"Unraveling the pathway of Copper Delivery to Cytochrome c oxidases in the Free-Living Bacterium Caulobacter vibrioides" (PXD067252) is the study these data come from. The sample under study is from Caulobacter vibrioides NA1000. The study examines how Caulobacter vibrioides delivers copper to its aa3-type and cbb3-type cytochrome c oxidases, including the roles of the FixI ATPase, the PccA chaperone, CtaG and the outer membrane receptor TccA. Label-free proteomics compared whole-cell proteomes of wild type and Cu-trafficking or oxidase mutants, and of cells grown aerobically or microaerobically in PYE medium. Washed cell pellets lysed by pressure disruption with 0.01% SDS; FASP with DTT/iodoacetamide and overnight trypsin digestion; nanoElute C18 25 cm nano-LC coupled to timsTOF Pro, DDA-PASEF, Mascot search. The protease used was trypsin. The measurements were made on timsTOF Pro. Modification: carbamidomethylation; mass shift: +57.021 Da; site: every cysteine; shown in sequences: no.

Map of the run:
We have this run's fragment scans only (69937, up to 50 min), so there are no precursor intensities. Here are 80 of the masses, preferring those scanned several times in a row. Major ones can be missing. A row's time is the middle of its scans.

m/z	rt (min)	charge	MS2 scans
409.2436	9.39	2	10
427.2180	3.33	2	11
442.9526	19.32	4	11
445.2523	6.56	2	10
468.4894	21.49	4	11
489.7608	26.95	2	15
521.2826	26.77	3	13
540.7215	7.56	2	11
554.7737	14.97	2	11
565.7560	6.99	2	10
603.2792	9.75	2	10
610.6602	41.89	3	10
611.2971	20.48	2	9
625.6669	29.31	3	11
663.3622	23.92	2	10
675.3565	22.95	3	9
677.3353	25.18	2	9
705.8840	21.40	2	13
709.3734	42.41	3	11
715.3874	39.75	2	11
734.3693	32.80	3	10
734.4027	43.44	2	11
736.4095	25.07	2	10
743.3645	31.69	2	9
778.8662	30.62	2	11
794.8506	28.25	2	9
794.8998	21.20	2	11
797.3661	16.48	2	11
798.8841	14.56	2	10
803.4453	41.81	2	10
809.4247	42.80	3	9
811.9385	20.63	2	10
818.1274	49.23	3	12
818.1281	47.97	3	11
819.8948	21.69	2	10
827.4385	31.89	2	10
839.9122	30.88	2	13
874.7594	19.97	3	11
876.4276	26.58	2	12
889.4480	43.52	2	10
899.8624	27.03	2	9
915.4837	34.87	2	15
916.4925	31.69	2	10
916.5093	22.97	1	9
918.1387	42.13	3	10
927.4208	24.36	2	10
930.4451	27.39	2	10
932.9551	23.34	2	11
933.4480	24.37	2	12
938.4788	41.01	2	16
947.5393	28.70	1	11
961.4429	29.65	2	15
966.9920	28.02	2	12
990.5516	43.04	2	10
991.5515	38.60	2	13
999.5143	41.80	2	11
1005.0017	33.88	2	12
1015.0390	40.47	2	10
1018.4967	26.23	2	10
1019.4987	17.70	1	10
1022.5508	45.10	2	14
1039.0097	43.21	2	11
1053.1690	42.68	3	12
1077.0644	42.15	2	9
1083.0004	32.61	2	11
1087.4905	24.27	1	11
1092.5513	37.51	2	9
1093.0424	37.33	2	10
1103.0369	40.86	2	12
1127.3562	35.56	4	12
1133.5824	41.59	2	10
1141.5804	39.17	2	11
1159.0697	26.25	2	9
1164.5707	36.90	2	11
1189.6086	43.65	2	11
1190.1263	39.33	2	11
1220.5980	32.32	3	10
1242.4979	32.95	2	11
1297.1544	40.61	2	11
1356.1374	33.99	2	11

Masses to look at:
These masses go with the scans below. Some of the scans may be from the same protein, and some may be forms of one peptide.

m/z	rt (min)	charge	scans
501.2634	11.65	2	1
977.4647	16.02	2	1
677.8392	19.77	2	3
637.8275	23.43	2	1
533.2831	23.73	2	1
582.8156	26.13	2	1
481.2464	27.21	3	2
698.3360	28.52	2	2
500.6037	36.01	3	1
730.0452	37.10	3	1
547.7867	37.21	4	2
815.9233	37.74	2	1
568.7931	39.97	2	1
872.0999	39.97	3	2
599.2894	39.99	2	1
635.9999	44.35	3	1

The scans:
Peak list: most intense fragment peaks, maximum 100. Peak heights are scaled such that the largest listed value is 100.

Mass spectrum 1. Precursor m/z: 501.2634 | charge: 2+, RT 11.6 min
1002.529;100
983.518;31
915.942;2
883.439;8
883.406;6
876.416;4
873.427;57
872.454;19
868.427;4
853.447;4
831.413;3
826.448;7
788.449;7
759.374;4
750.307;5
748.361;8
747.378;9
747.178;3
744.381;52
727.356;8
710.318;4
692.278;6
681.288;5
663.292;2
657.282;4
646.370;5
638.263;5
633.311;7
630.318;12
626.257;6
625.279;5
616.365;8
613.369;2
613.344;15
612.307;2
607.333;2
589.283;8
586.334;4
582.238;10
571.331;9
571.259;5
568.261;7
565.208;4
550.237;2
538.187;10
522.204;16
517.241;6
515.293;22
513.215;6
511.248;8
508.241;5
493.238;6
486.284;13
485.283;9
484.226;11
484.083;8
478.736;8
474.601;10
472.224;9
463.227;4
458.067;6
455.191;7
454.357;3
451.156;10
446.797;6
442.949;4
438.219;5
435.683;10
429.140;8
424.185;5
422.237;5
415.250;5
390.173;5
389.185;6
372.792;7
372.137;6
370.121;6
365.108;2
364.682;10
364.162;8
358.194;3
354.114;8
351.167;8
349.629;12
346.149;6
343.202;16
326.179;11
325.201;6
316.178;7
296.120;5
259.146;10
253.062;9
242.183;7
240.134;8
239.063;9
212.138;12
Top candidate: KEMQAAPAR
Certainty: 0.99
From: Alpha/beta hydrolase family protein (CCNA_03409, A0A0H3CD12)
Peak assignments: 485.283 y5 | 613.344 y6 | 744.381 y7 | 873.427 y8 | 389.185 b3 | 517.241 b4 | 326.179 y3-NH3 | 727.356 y7-NH3 | 240.134 b2-H2O | 571.259 b5-NH3

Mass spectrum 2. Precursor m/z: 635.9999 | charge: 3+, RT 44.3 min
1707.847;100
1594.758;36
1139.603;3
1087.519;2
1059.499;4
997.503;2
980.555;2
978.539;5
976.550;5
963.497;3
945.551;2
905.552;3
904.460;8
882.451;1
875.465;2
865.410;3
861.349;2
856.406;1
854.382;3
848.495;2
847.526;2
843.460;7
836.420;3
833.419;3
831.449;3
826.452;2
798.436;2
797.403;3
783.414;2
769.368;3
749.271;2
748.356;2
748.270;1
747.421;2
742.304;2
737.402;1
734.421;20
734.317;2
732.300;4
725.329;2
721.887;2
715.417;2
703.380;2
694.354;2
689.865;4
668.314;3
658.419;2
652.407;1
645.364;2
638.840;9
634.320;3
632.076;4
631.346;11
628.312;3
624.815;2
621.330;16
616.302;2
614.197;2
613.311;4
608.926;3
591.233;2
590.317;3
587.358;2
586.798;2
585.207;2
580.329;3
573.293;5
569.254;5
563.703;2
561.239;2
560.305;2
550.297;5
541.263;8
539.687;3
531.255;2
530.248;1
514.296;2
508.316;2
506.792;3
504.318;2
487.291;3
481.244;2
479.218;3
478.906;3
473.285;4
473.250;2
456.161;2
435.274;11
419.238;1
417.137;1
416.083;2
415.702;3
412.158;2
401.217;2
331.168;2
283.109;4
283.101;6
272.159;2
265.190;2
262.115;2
Top candidate: VVLGCTHYEIIADIFR
Certainty: 0.99
From: Glutamate racemase (murI, A0A0H3CCL4)
Peak assignments: 435.274 y3 | 550.297 y4 | 621.330 y5 | 734.421 y6 | 976.550 y8 | 1139.603 y9 | 638.840 y10²⁺ | 769.368 y12²⁺ | 1594.758 y13 | 1707.847 y14 | 1059.499 b9 | 530.248 b9²⁺ | 586.798 b10²⁺ | 634.320 b11-H2O²⁺

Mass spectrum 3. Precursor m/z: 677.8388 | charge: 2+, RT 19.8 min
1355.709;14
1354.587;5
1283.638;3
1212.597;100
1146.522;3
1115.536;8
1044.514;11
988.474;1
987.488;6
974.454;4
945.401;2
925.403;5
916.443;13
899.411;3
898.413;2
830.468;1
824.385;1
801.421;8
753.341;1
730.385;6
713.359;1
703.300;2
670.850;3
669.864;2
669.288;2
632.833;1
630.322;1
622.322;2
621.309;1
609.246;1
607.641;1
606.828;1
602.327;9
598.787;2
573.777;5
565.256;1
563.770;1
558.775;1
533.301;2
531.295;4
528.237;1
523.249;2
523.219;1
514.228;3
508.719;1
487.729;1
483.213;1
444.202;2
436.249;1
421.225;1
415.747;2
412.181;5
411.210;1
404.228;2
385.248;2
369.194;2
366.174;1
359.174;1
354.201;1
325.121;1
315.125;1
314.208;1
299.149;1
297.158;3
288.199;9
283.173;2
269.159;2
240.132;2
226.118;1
Top candidate: AAPAGADAQAQDLR
Certainty: 0.99
From: Type IV secretion system protein virB4 (CCNA_02501, A0A0H3CAP0)
Peak assignments: 288.199 y2 | 531.295 y4 | 602.327 y5 | 730.385 y6 | 801.421 y7 | 916.443 y8 | 987.488 y9 | 1044.514 y10 | 1115.536 y11 | 1212.597 y12 | 1283.638 y13 | 240.132 b3 | 753.341 b9 | 824.385 b10 | 713.359 y6-NH3 | 899.411 y8-NH3 | 421.225 b6-H2O | 226.118 int. PAG | 297.158 int. APAG | 412.181 int. PAGAD

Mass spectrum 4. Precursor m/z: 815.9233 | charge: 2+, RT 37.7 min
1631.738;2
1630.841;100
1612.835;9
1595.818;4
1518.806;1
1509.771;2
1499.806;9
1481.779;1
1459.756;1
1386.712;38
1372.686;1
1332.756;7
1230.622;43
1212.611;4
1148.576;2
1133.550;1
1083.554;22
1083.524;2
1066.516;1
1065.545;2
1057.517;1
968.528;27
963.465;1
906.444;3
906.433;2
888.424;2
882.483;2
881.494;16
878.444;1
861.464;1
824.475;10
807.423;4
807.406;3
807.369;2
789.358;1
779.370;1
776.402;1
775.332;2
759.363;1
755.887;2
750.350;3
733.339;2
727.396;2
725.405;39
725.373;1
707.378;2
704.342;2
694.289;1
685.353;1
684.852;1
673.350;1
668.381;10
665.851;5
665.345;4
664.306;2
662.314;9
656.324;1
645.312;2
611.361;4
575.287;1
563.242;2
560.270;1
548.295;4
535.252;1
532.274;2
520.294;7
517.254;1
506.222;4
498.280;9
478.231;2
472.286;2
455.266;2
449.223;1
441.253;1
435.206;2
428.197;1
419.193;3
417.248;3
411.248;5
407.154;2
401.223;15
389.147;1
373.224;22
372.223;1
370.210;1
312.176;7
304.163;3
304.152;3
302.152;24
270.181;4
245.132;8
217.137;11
Top candidate: MIGVFDSGVGGLSVHR
Certainty: 0.99
From: Glutamate racemase (murI, A0A0H3CCL4)
Peak assignments: 312.176 y2 | 411.248 y3 | 498.280 y4 | 611.361 y5 | 668.381 y6 | 725.405 y7 | 824.475 y8 | 881.494 y9 | 441.253 y9²⁺ | 968.528 y10 | 1083.554 y11 | 1230.622 y12 | 665.345 y13²⁺ | 1386.712 y14 | 1499.806 y15 | 245.132 b2 | 302.152 b3 | 401.223 b4 | 548.295 b5 | 750.350 b7 | 807.369 b8 | 906.444 b9 | 963.465 b10 | 1133.550 b12 | 1065.545 y11-H2O | 1066.516 y11-NH3 | 1212.611 y12-H2O | 684.852 y14-H2O²⁺ | 685.353 y14-NH3²⁺ | 1481.779 y15-H2O | 645.312 b6-H2O | 789.358 b8-H2O | 888.424 b9-H2O | 217.137 a2 | 373.224 a4 | 520.294 a5 | 779.370 a8 | 878.444 a9 | 807.406 prec-NH3²⁺ | 1630.841 prec | 270.181 int. IGV | 304.163 int. GVF | 407.154 int. FDSG | 417.248 int. IGVF | 419.193 int. GVFD | 665.851 y13²⁺ iso1

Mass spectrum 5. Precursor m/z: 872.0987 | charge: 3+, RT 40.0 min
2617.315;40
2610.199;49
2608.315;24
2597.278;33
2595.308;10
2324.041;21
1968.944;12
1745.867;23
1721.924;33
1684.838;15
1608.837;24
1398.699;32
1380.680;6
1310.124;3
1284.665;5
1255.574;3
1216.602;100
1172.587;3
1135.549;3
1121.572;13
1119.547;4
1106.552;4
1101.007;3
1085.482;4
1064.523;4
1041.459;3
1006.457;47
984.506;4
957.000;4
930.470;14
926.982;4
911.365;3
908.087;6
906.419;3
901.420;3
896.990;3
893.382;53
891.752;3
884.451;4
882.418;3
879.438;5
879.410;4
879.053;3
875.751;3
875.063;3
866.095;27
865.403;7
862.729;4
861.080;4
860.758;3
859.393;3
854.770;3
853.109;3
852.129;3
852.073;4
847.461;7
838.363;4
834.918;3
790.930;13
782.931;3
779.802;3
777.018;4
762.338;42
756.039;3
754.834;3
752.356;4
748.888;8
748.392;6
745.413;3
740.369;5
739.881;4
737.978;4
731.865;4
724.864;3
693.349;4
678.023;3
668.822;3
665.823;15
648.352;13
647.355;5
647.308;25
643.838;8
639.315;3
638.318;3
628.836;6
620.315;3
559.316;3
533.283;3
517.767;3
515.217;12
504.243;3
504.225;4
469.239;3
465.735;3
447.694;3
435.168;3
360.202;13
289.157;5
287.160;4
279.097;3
Top candidate: YDVLRPGEPSGLNPLLMDDTAANR
Certainty: 0.99
From: Type IV secretion system protein virB4 (CCNA_02501, A0A0H3CAP0)
Peak assignments: 289.157 y2 | 360.202 y3 | 647.308 y6 | 762.338 y7 | 893.382 y8 | 1006.457 y9 | 1119.547 y10 | 1216.602 y11 | 665.823 y12²⁺ | 1684.838 y16 | 279.097 b2 | 647.355 b5 | 930.470 b8 | 465.735 b8²⁺ | 1284.665 b12 | 1398.699 b13 | 748.392 b14²⁺ | 1608.837 b15 | 1721.924 b16 | 926.982 b17²⁺ | 984.506 b18²⁺ | 1380.680 b13-H2O | 739.881 b14-NH3²⁺ | 866.095 prec-H2O³⁺ | 469.239 int. PSGLN | 748.888 b14²⁺ iso1

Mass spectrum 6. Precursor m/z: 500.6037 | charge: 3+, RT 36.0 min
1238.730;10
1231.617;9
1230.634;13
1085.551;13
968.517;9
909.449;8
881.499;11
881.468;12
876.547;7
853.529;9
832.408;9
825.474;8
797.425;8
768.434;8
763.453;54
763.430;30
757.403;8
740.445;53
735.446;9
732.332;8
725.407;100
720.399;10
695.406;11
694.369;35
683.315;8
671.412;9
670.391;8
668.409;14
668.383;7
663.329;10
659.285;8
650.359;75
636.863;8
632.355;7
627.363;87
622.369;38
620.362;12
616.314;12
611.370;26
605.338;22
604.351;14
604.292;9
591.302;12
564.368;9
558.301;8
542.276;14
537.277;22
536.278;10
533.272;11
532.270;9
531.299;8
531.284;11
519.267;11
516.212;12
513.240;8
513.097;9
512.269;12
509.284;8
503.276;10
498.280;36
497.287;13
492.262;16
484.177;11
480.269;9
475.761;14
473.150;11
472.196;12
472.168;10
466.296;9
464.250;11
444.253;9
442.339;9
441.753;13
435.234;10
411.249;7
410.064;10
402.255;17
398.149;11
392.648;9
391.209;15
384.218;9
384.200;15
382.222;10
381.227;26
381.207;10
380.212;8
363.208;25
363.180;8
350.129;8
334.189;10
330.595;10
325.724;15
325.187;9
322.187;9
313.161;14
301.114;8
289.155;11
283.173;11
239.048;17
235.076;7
Compared with scan 4, the neutral mass is about 131.04 Da lighter. The peaks in common include that scan's y3, y4, y5, y6, y7, y9, y10 and y12. Shifted by that mass: that scan's b10 to 832.408 (b9 here).
Top candidate: IGVFDSGVGGLSVHR
Certainty: 0.99
From: Glutamate racemase (murI, A0A0H3CCL4)
Peak assignments: 411.249 y3 | 498.280 y4 | 611.370 y5 | 668.383 y6 | 725.407 y7 | 363.208 y7²⁺ | 881.499 y9 | 968.517 y10 | 542.276 y11²⁺ | 1230.634 y12 | 532.270 b5 | 832.408 b9 | 480.269 y4-H2O | 475.761 y10-H2O²⁺ | 533.272 y11-H2O²⁺ | 757.403 b8-H2O

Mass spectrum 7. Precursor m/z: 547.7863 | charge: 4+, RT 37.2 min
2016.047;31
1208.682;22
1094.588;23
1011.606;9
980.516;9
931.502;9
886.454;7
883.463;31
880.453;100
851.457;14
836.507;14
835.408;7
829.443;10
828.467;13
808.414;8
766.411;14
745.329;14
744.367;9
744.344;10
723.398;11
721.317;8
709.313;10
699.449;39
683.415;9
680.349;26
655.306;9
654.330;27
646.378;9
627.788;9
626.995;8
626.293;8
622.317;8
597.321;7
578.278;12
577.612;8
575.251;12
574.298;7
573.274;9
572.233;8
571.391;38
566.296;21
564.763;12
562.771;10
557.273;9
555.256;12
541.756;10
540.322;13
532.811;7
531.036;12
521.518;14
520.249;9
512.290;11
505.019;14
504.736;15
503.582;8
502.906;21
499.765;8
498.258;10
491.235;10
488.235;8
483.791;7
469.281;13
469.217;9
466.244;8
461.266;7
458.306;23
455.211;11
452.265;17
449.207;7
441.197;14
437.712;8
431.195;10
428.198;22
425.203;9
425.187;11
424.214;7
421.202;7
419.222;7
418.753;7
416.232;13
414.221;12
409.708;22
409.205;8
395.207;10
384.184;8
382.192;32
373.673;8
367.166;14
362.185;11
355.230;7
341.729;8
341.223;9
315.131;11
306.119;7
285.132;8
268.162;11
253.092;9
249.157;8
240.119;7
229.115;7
Top candidate: ATHGYVDHVEAATHQLLIGR
Certainty: 0.99
From: Alpha/beta hydrolase family protein (CCNA_03409, A0A0H3CD12)
Peak assignments: 458.306 y4 | 571.391 y5 | 699.449 y6 | 836.507 y7 | 418.753 y7²⁺ | 469.281 y8²⁺ | 540.322 y10²⁺ | 1208.682 y11 | 626.995 y17³⁺ | 2016.047 y18 | 367.166 b4 | 744.344 b7 | 441.197 b8²⁺ | 555.256 b10²⁺ | 626.293 b12²⁺ | 577.612 b16³⁺

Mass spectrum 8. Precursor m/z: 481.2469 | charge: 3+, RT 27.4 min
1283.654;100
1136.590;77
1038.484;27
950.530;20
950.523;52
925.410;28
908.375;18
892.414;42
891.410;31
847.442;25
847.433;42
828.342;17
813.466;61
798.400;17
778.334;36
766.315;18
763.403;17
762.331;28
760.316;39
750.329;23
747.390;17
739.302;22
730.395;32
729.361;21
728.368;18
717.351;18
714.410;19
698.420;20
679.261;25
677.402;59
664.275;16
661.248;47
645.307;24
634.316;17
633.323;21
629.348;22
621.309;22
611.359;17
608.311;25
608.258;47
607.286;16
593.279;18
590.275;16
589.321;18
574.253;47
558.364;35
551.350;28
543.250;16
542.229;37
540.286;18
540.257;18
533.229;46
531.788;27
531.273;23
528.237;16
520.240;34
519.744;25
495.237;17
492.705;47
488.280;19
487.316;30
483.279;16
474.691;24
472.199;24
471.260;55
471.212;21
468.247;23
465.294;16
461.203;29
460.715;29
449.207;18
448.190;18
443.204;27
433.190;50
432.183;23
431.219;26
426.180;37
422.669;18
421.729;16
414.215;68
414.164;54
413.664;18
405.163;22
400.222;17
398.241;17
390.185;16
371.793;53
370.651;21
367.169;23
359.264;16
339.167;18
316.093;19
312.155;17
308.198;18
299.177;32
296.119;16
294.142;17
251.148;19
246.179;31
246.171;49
Top candidate: SAFGEHHMSVLVK
Certainty: 0.99
From: Type IV secretion system protein virB4 (CCNA_02501, A0A0H3CAP0)
Peak assignments: 246.179 y2 | 359.264 y3 | 813.466 y7 | 950.523 y8 | 540.286 y9²⁺ | 1136.590 y10 | 1283.654 y11 | 766.315 b7 | 492.705 b9²⁺ | 542.229 b10²⁺ | 531.273 y9-H2O²⁺ | 633.323 y11-H2O²⁺ | 533.229 b10-H2O²⁺

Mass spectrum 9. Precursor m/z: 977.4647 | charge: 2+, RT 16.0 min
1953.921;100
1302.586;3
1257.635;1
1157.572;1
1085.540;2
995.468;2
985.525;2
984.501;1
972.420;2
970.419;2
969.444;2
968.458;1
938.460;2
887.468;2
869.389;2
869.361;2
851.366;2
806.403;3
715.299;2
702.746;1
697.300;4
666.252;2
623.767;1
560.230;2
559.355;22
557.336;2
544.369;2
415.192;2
Top candidate: SDAAQSHTATPYAAQAHAR
Certainty: 0.60
Close rivals: another sequence or form (confidence 0.40)
From: Urea carboxylase-associated protein 2 (CCNA_01903, A0A0H3C8G8), if the peptide is right
Peak assignments: 984.501 y9 | 1085.540 y10 | 1257.635 y12 | 560.230 b6 | 697.300 b7 | 869.361 b9 | 970.419 b10 | 851.366 b9-H2O | 968.458 prec-H2O²⁺ | 1953.921 prec

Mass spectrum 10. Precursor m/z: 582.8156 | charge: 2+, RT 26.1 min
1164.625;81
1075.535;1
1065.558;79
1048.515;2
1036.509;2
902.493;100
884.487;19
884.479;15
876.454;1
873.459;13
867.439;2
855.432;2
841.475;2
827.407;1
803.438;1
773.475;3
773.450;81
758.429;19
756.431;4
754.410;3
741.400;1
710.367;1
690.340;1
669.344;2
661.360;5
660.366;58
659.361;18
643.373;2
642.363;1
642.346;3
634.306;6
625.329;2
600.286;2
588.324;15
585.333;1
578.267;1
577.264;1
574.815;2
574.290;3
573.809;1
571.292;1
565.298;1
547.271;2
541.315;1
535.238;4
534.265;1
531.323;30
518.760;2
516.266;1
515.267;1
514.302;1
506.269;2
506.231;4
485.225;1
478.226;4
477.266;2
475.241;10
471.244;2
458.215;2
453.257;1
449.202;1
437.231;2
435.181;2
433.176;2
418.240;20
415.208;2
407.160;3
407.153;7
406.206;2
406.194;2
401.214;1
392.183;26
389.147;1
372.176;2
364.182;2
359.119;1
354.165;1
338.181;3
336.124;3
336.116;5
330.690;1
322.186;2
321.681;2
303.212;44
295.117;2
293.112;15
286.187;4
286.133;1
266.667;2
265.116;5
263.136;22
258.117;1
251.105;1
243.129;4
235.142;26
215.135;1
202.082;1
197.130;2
Top candidate: VYEIEIDKR
Certainty: 0.99
From: Glutamate racemase (murI, A0A0H3CCL4)
Peak assignments: 303.212 y2 | 418.240 y3 | 531.323 y4 | 660.366 y5 | 330.690 y5²⁺ | 773.450 y6 | 902.493 y7 | 1065.558 y8 | 263.136 b2 | 392.183 b3 | 634.306 b5 | 286.187 y2-NH3 | 401.214 y3-NH3 | 514.302 y4-NH3 | 642.363 y5-H2O | 321.681 y5-H2O²⁺ | 756.431 y6-NH3 | 884.487 y7-H2O | 1048.515 y8-NH3 | 235.142 a2 | 364.182 a3 | 573.809 prec-H2O²⁺ | 1164.625 prec | 265.116 int. YE-CO | 293.112 int. YE | 354.165 int. EIE-H2O | 372.176 int. EIE | 406.194 int. YEI | 471.244 int. IEID | 535.238 int. YEIE
Further peaks fit a co-eluting peptide: AGYDVAIHYR, 2+, precursor 582.79. Ions: 338.181 y2 | 407.153 b4 | 475.241 y3 | 577.264 b6 | 588.324 y4 | 659.361 y5 | 690.340 b7 | 758.429 y6 | 827.407 b8 | 873.459 y7

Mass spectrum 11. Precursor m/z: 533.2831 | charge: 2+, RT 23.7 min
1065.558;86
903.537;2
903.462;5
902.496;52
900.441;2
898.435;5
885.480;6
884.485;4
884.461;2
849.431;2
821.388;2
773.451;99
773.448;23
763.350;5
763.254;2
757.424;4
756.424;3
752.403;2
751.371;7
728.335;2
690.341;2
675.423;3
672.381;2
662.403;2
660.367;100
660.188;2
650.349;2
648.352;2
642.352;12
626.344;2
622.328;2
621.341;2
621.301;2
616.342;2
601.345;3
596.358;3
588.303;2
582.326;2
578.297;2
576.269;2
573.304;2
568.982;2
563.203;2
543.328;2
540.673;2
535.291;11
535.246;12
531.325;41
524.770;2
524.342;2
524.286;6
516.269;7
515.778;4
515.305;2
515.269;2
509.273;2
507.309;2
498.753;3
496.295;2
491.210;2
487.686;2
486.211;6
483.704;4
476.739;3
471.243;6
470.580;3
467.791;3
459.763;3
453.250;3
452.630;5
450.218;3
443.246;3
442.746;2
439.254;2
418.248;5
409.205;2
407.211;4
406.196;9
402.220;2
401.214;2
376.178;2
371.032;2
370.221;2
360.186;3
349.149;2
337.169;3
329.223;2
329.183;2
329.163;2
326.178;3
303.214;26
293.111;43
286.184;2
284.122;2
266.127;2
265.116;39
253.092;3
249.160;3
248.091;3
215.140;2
Against scan 10, this peptide measures about 99.07 Da lighter. The peaks in common include scan 10's y2, y4, y5, y6 and y7. Moved by the same mass: scan 10's b3 to 293.111 (b2 here), b5 to 535.246 (b4 here).
Top candidate: YEIEIDKR
Certainty: 0.99
From: Glutamate racemase (murI, A0A0H3CCL4)
Peak assignments: 303.214 y2 | 531.325 y4 | 660.367 y5 | 773.451 y6 | 902.496 y7 | 293.111 b2 | 406.196 b3 | 535.246 b4 | 763.350 b6 | 286.184 y2-NH3 | 401.214 y3-NH3 | 642.352 y5-H2O | 756.424 y6-NH3 | 884.485 y7-H2O | 442.746 y7-H2O²⁺ | 265.116 a2 | 524.770 prec-NH3²⁺ | 1065.558 prec | 471.243 int. IEID

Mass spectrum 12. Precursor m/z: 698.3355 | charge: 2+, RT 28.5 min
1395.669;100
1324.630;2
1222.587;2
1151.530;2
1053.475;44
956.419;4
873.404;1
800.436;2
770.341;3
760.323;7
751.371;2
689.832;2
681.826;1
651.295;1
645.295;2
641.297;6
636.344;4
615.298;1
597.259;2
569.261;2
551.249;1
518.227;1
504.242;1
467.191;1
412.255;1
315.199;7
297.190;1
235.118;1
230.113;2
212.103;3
Top candidate: ATGLPWEHEAER
Certainty: 0.99
From: Glutamate racemase (murI, A0A0H3CCL4)
Peak assignments: 504.242 y4 | 641.297 y5 | 770.341 y6 | 956.419 y7 | 1053.475 y8 | 1324.630 y11 | 230.113 b3 | 212.103 b3-H2O | 1395.669 prec | 467.191 int. EHEA

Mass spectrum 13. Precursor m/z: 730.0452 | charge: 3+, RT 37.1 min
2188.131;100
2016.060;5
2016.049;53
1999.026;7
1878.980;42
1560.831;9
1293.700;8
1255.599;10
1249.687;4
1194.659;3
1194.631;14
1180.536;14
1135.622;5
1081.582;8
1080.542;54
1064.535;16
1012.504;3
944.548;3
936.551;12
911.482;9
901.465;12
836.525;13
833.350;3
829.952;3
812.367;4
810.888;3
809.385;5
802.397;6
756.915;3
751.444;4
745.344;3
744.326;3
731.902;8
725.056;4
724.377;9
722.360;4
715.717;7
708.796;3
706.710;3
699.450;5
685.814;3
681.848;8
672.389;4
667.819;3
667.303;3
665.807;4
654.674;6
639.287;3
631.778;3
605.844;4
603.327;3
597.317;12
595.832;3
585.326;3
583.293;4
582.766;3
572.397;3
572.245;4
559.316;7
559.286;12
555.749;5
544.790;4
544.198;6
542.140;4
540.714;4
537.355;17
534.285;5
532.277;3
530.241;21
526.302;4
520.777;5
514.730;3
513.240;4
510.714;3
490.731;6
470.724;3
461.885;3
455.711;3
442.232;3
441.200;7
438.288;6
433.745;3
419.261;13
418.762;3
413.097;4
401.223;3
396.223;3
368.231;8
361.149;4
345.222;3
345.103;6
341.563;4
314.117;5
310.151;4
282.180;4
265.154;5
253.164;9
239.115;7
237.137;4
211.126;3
The same neutral mass as scan 7, at another charge and at about the same time. Shared peaks include that scan's b7, b8²⁺, y6, y7, y7²⁺ and y18.
Top candidate: ATHGYVDHVEAATHQLLIGR
Certainty: 0.99
From: Alpha/beta hydrolase family protein (CCNA_03409, A0A0H3CD12)
Peak assignments: 345.222 y3 | 699.450 y6 | 836.525 y7 | 418.762 y7²⁺ | 829.952 y15²⁺ | 911.482 y16²⁺ | 1878.980 y17 | 2016.049 y18 | 310.151 b3 | 530.241 b5 | 744.326 b7 | 441.200 b8²⁺ | 490.731 b9²⁺ | 1180.536 b11 | 745.344 b14²⁺ | 809.385 b15²⁺ | 595.832 y11-H2O²⁺ | 1999.026 y18-NH3 | 667.819 b13-H2O²⁺ | 724.377 prec-NH3³⁺ | 2188.131 prec
Further peaks fit a co-eluting peptide: GGPLAYVQDGDVIR, 2+, precursor 730.38. Ions: 396.223 b5 | 559.286 b6 | 559.316 y5 | 1064.535 y9

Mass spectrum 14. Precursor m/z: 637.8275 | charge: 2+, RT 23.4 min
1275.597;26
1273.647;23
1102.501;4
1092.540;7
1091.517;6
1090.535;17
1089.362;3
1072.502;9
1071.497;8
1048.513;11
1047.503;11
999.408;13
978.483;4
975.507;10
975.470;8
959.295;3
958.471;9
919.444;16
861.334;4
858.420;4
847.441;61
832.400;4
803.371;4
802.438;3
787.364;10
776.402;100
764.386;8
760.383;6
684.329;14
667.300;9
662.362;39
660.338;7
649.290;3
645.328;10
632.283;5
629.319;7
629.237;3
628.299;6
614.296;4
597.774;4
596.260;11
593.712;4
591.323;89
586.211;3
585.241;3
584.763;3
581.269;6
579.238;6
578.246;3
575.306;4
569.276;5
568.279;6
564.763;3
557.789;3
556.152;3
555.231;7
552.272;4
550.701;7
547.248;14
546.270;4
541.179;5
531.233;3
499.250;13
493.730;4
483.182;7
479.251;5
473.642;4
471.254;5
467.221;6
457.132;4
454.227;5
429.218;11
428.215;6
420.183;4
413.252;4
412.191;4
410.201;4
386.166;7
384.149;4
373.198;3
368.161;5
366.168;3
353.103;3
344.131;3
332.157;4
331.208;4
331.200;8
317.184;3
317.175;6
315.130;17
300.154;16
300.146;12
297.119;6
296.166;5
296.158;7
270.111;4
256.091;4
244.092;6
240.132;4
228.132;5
Top candidate: LADQANAPYGVR
Certainty: 0.99
From: Glutamate racemase (murI, A0A0H3CCL4)
Peak assignments: 331.208 y3 | 591.323 y5 | 662.362 y6 | 776.402 y7 | 847.441 y8 | 975.507 y9 | 1090.535 y10 | 300.154 b3 | 428.215 b4 | 499.250 b5 | 684.329 b7 | 645.328 y6-NH3 | 958.471 y9-NH3 | 1072.502 y10-H2O | 410.201 b4-H2O | 596.260 b6-NH3 | 667.300 b7-NH3 | 471.254 a5 | 629.319 prec-NH3²⁺ | 244.092 int. DQ | 315.130 int. ADQ | 332.157 int. APY | 386.166 int. ADQA

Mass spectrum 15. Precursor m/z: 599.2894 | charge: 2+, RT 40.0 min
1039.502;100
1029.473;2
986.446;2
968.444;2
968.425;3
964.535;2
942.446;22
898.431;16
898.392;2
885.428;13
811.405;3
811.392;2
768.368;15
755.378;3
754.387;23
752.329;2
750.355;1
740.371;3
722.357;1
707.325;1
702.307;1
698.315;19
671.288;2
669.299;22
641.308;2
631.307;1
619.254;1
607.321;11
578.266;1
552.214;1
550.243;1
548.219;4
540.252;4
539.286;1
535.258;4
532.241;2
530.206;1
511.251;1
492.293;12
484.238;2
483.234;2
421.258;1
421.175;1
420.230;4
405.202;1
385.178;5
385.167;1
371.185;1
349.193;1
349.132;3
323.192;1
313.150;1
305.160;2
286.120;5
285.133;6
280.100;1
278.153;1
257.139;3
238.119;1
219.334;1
Top candidate: SAPGMFDAVFR
Certainty: 0.99
From: Type IV secretion system protein virB4 (CCNA_02501, A0A0H3CAP0)
Peak assignments: 421.258 y3 | 492.293 y4 | 607.321 y5 | 754.387 y6 | 885.428 y7 | 942.446 y8 | 1039.502 y9 | 313.150 b4 | 305.160 y2-NH3 | 511.251 y9-H2O²⁺ | 238.119 b3-H2O | 286.120 int. PGM | 548.219 int. PGMFD | 619.254 int. PGMFDA
Further peaks fit a co-eluting peptide: HFPTGEVMSIYDAAMK, 3+, precursor 599.62. Ions: 278.153 y2 | 285.133 b2 | 420.230 y4 | 483.234 b4 | 535.258 y5 | 540.252 b5 | 669.299 b6 | 698.315 y6 | 768.368 b7 | 811.405 y7 | 898.431 y8 | 1029.473 y9

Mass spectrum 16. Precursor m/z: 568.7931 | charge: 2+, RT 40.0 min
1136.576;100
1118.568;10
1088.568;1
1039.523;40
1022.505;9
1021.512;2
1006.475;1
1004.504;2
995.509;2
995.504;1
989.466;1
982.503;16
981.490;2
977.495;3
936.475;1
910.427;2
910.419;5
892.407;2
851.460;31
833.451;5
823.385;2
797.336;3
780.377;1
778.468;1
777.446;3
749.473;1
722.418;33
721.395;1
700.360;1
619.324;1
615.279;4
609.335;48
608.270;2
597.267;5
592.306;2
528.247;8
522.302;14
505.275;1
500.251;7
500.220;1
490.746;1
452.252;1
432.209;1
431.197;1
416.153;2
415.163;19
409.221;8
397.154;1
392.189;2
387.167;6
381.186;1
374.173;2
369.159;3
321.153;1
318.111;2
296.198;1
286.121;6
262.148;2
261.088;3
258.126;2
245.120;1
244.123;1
Top candidate: unknown

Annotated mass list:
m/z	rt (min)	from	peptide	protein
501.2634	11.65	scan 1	KEMQAAPAR	Alpha/beta hydrolase family protein (A0A0H3CD12)
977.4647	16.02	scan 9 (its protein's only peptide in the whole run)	SDAAQSHTATPYAAQAHAR (uncertain)	Urea carboxylase-associated protein 2 (A0A0H3C8G8), if the peptide is right (rests on one peptide)
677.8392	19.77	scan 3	AAPAGADAQAQDLR	Type IV secretion system protein virB4 (A0A0H3CAP0)
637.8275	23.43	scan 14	LADQANAPYGVR	murI
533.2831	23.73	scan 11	YEIEIDKR	murI
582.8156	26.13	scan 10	VYEIEIDKR	murI
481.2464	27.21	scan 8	SAFGEHHMSVLVK	Type IV secretion system protein virB4 (A0A0H3CAP0)
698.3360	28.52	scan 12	ATGLPWEHEAER	murI
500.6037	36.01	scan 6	IGVFDSGVGGLSVHR	murI
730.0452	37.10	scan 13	ATHGYVDHVEAATHQLLIGR	Alpha/beta hydrolase family protein (A0A0H3CD12)
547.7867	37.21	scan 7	ATHGYVDHVEAATHQLLIGR	Alpha/beta hydrolase family protein (A0A0H3CD12)
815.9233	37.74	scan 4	MIGVFDSGVGGLSVHR	murI
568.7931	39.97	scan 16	unknown	-
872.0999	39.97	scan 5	YDVLRPGEPSGLNPLLMDDTAANR	Type IV secretion system protein virB4 (A0A0H3CAP0)
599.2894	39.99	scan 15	SAPGMFDAVFR	Type IV secretion system protein virB4 (A0A0H3CAP0)
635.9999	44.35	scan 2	VVLGCTHYEIIADIFR	murI

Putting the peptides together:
- Scans 1, 7 and 13: 2 peptides of Alpha/beta hydrolase family protein (CCNA_03409, A0A0H3CD12). These scans cover residues 269-277 and 279-298 of its 318 residues.
- Scans 2, 4, 6, 10, 11, 12 and 14: 7 peptides of Glutamate racemase (murI, A0A0H3CCL4). These scans cover residues 1-16, 30-41, 109-120, 144-152 and 201-216 of its 282 residues.
- Scans 3, 5, 8 and 15: 4 peptides of Type IV secretion system protein virB4 (CCNA_02501, A0A0H3CAP0). These scans cover residues 148-161, 258-268, 324-336 and 488-511 of its 794 residues.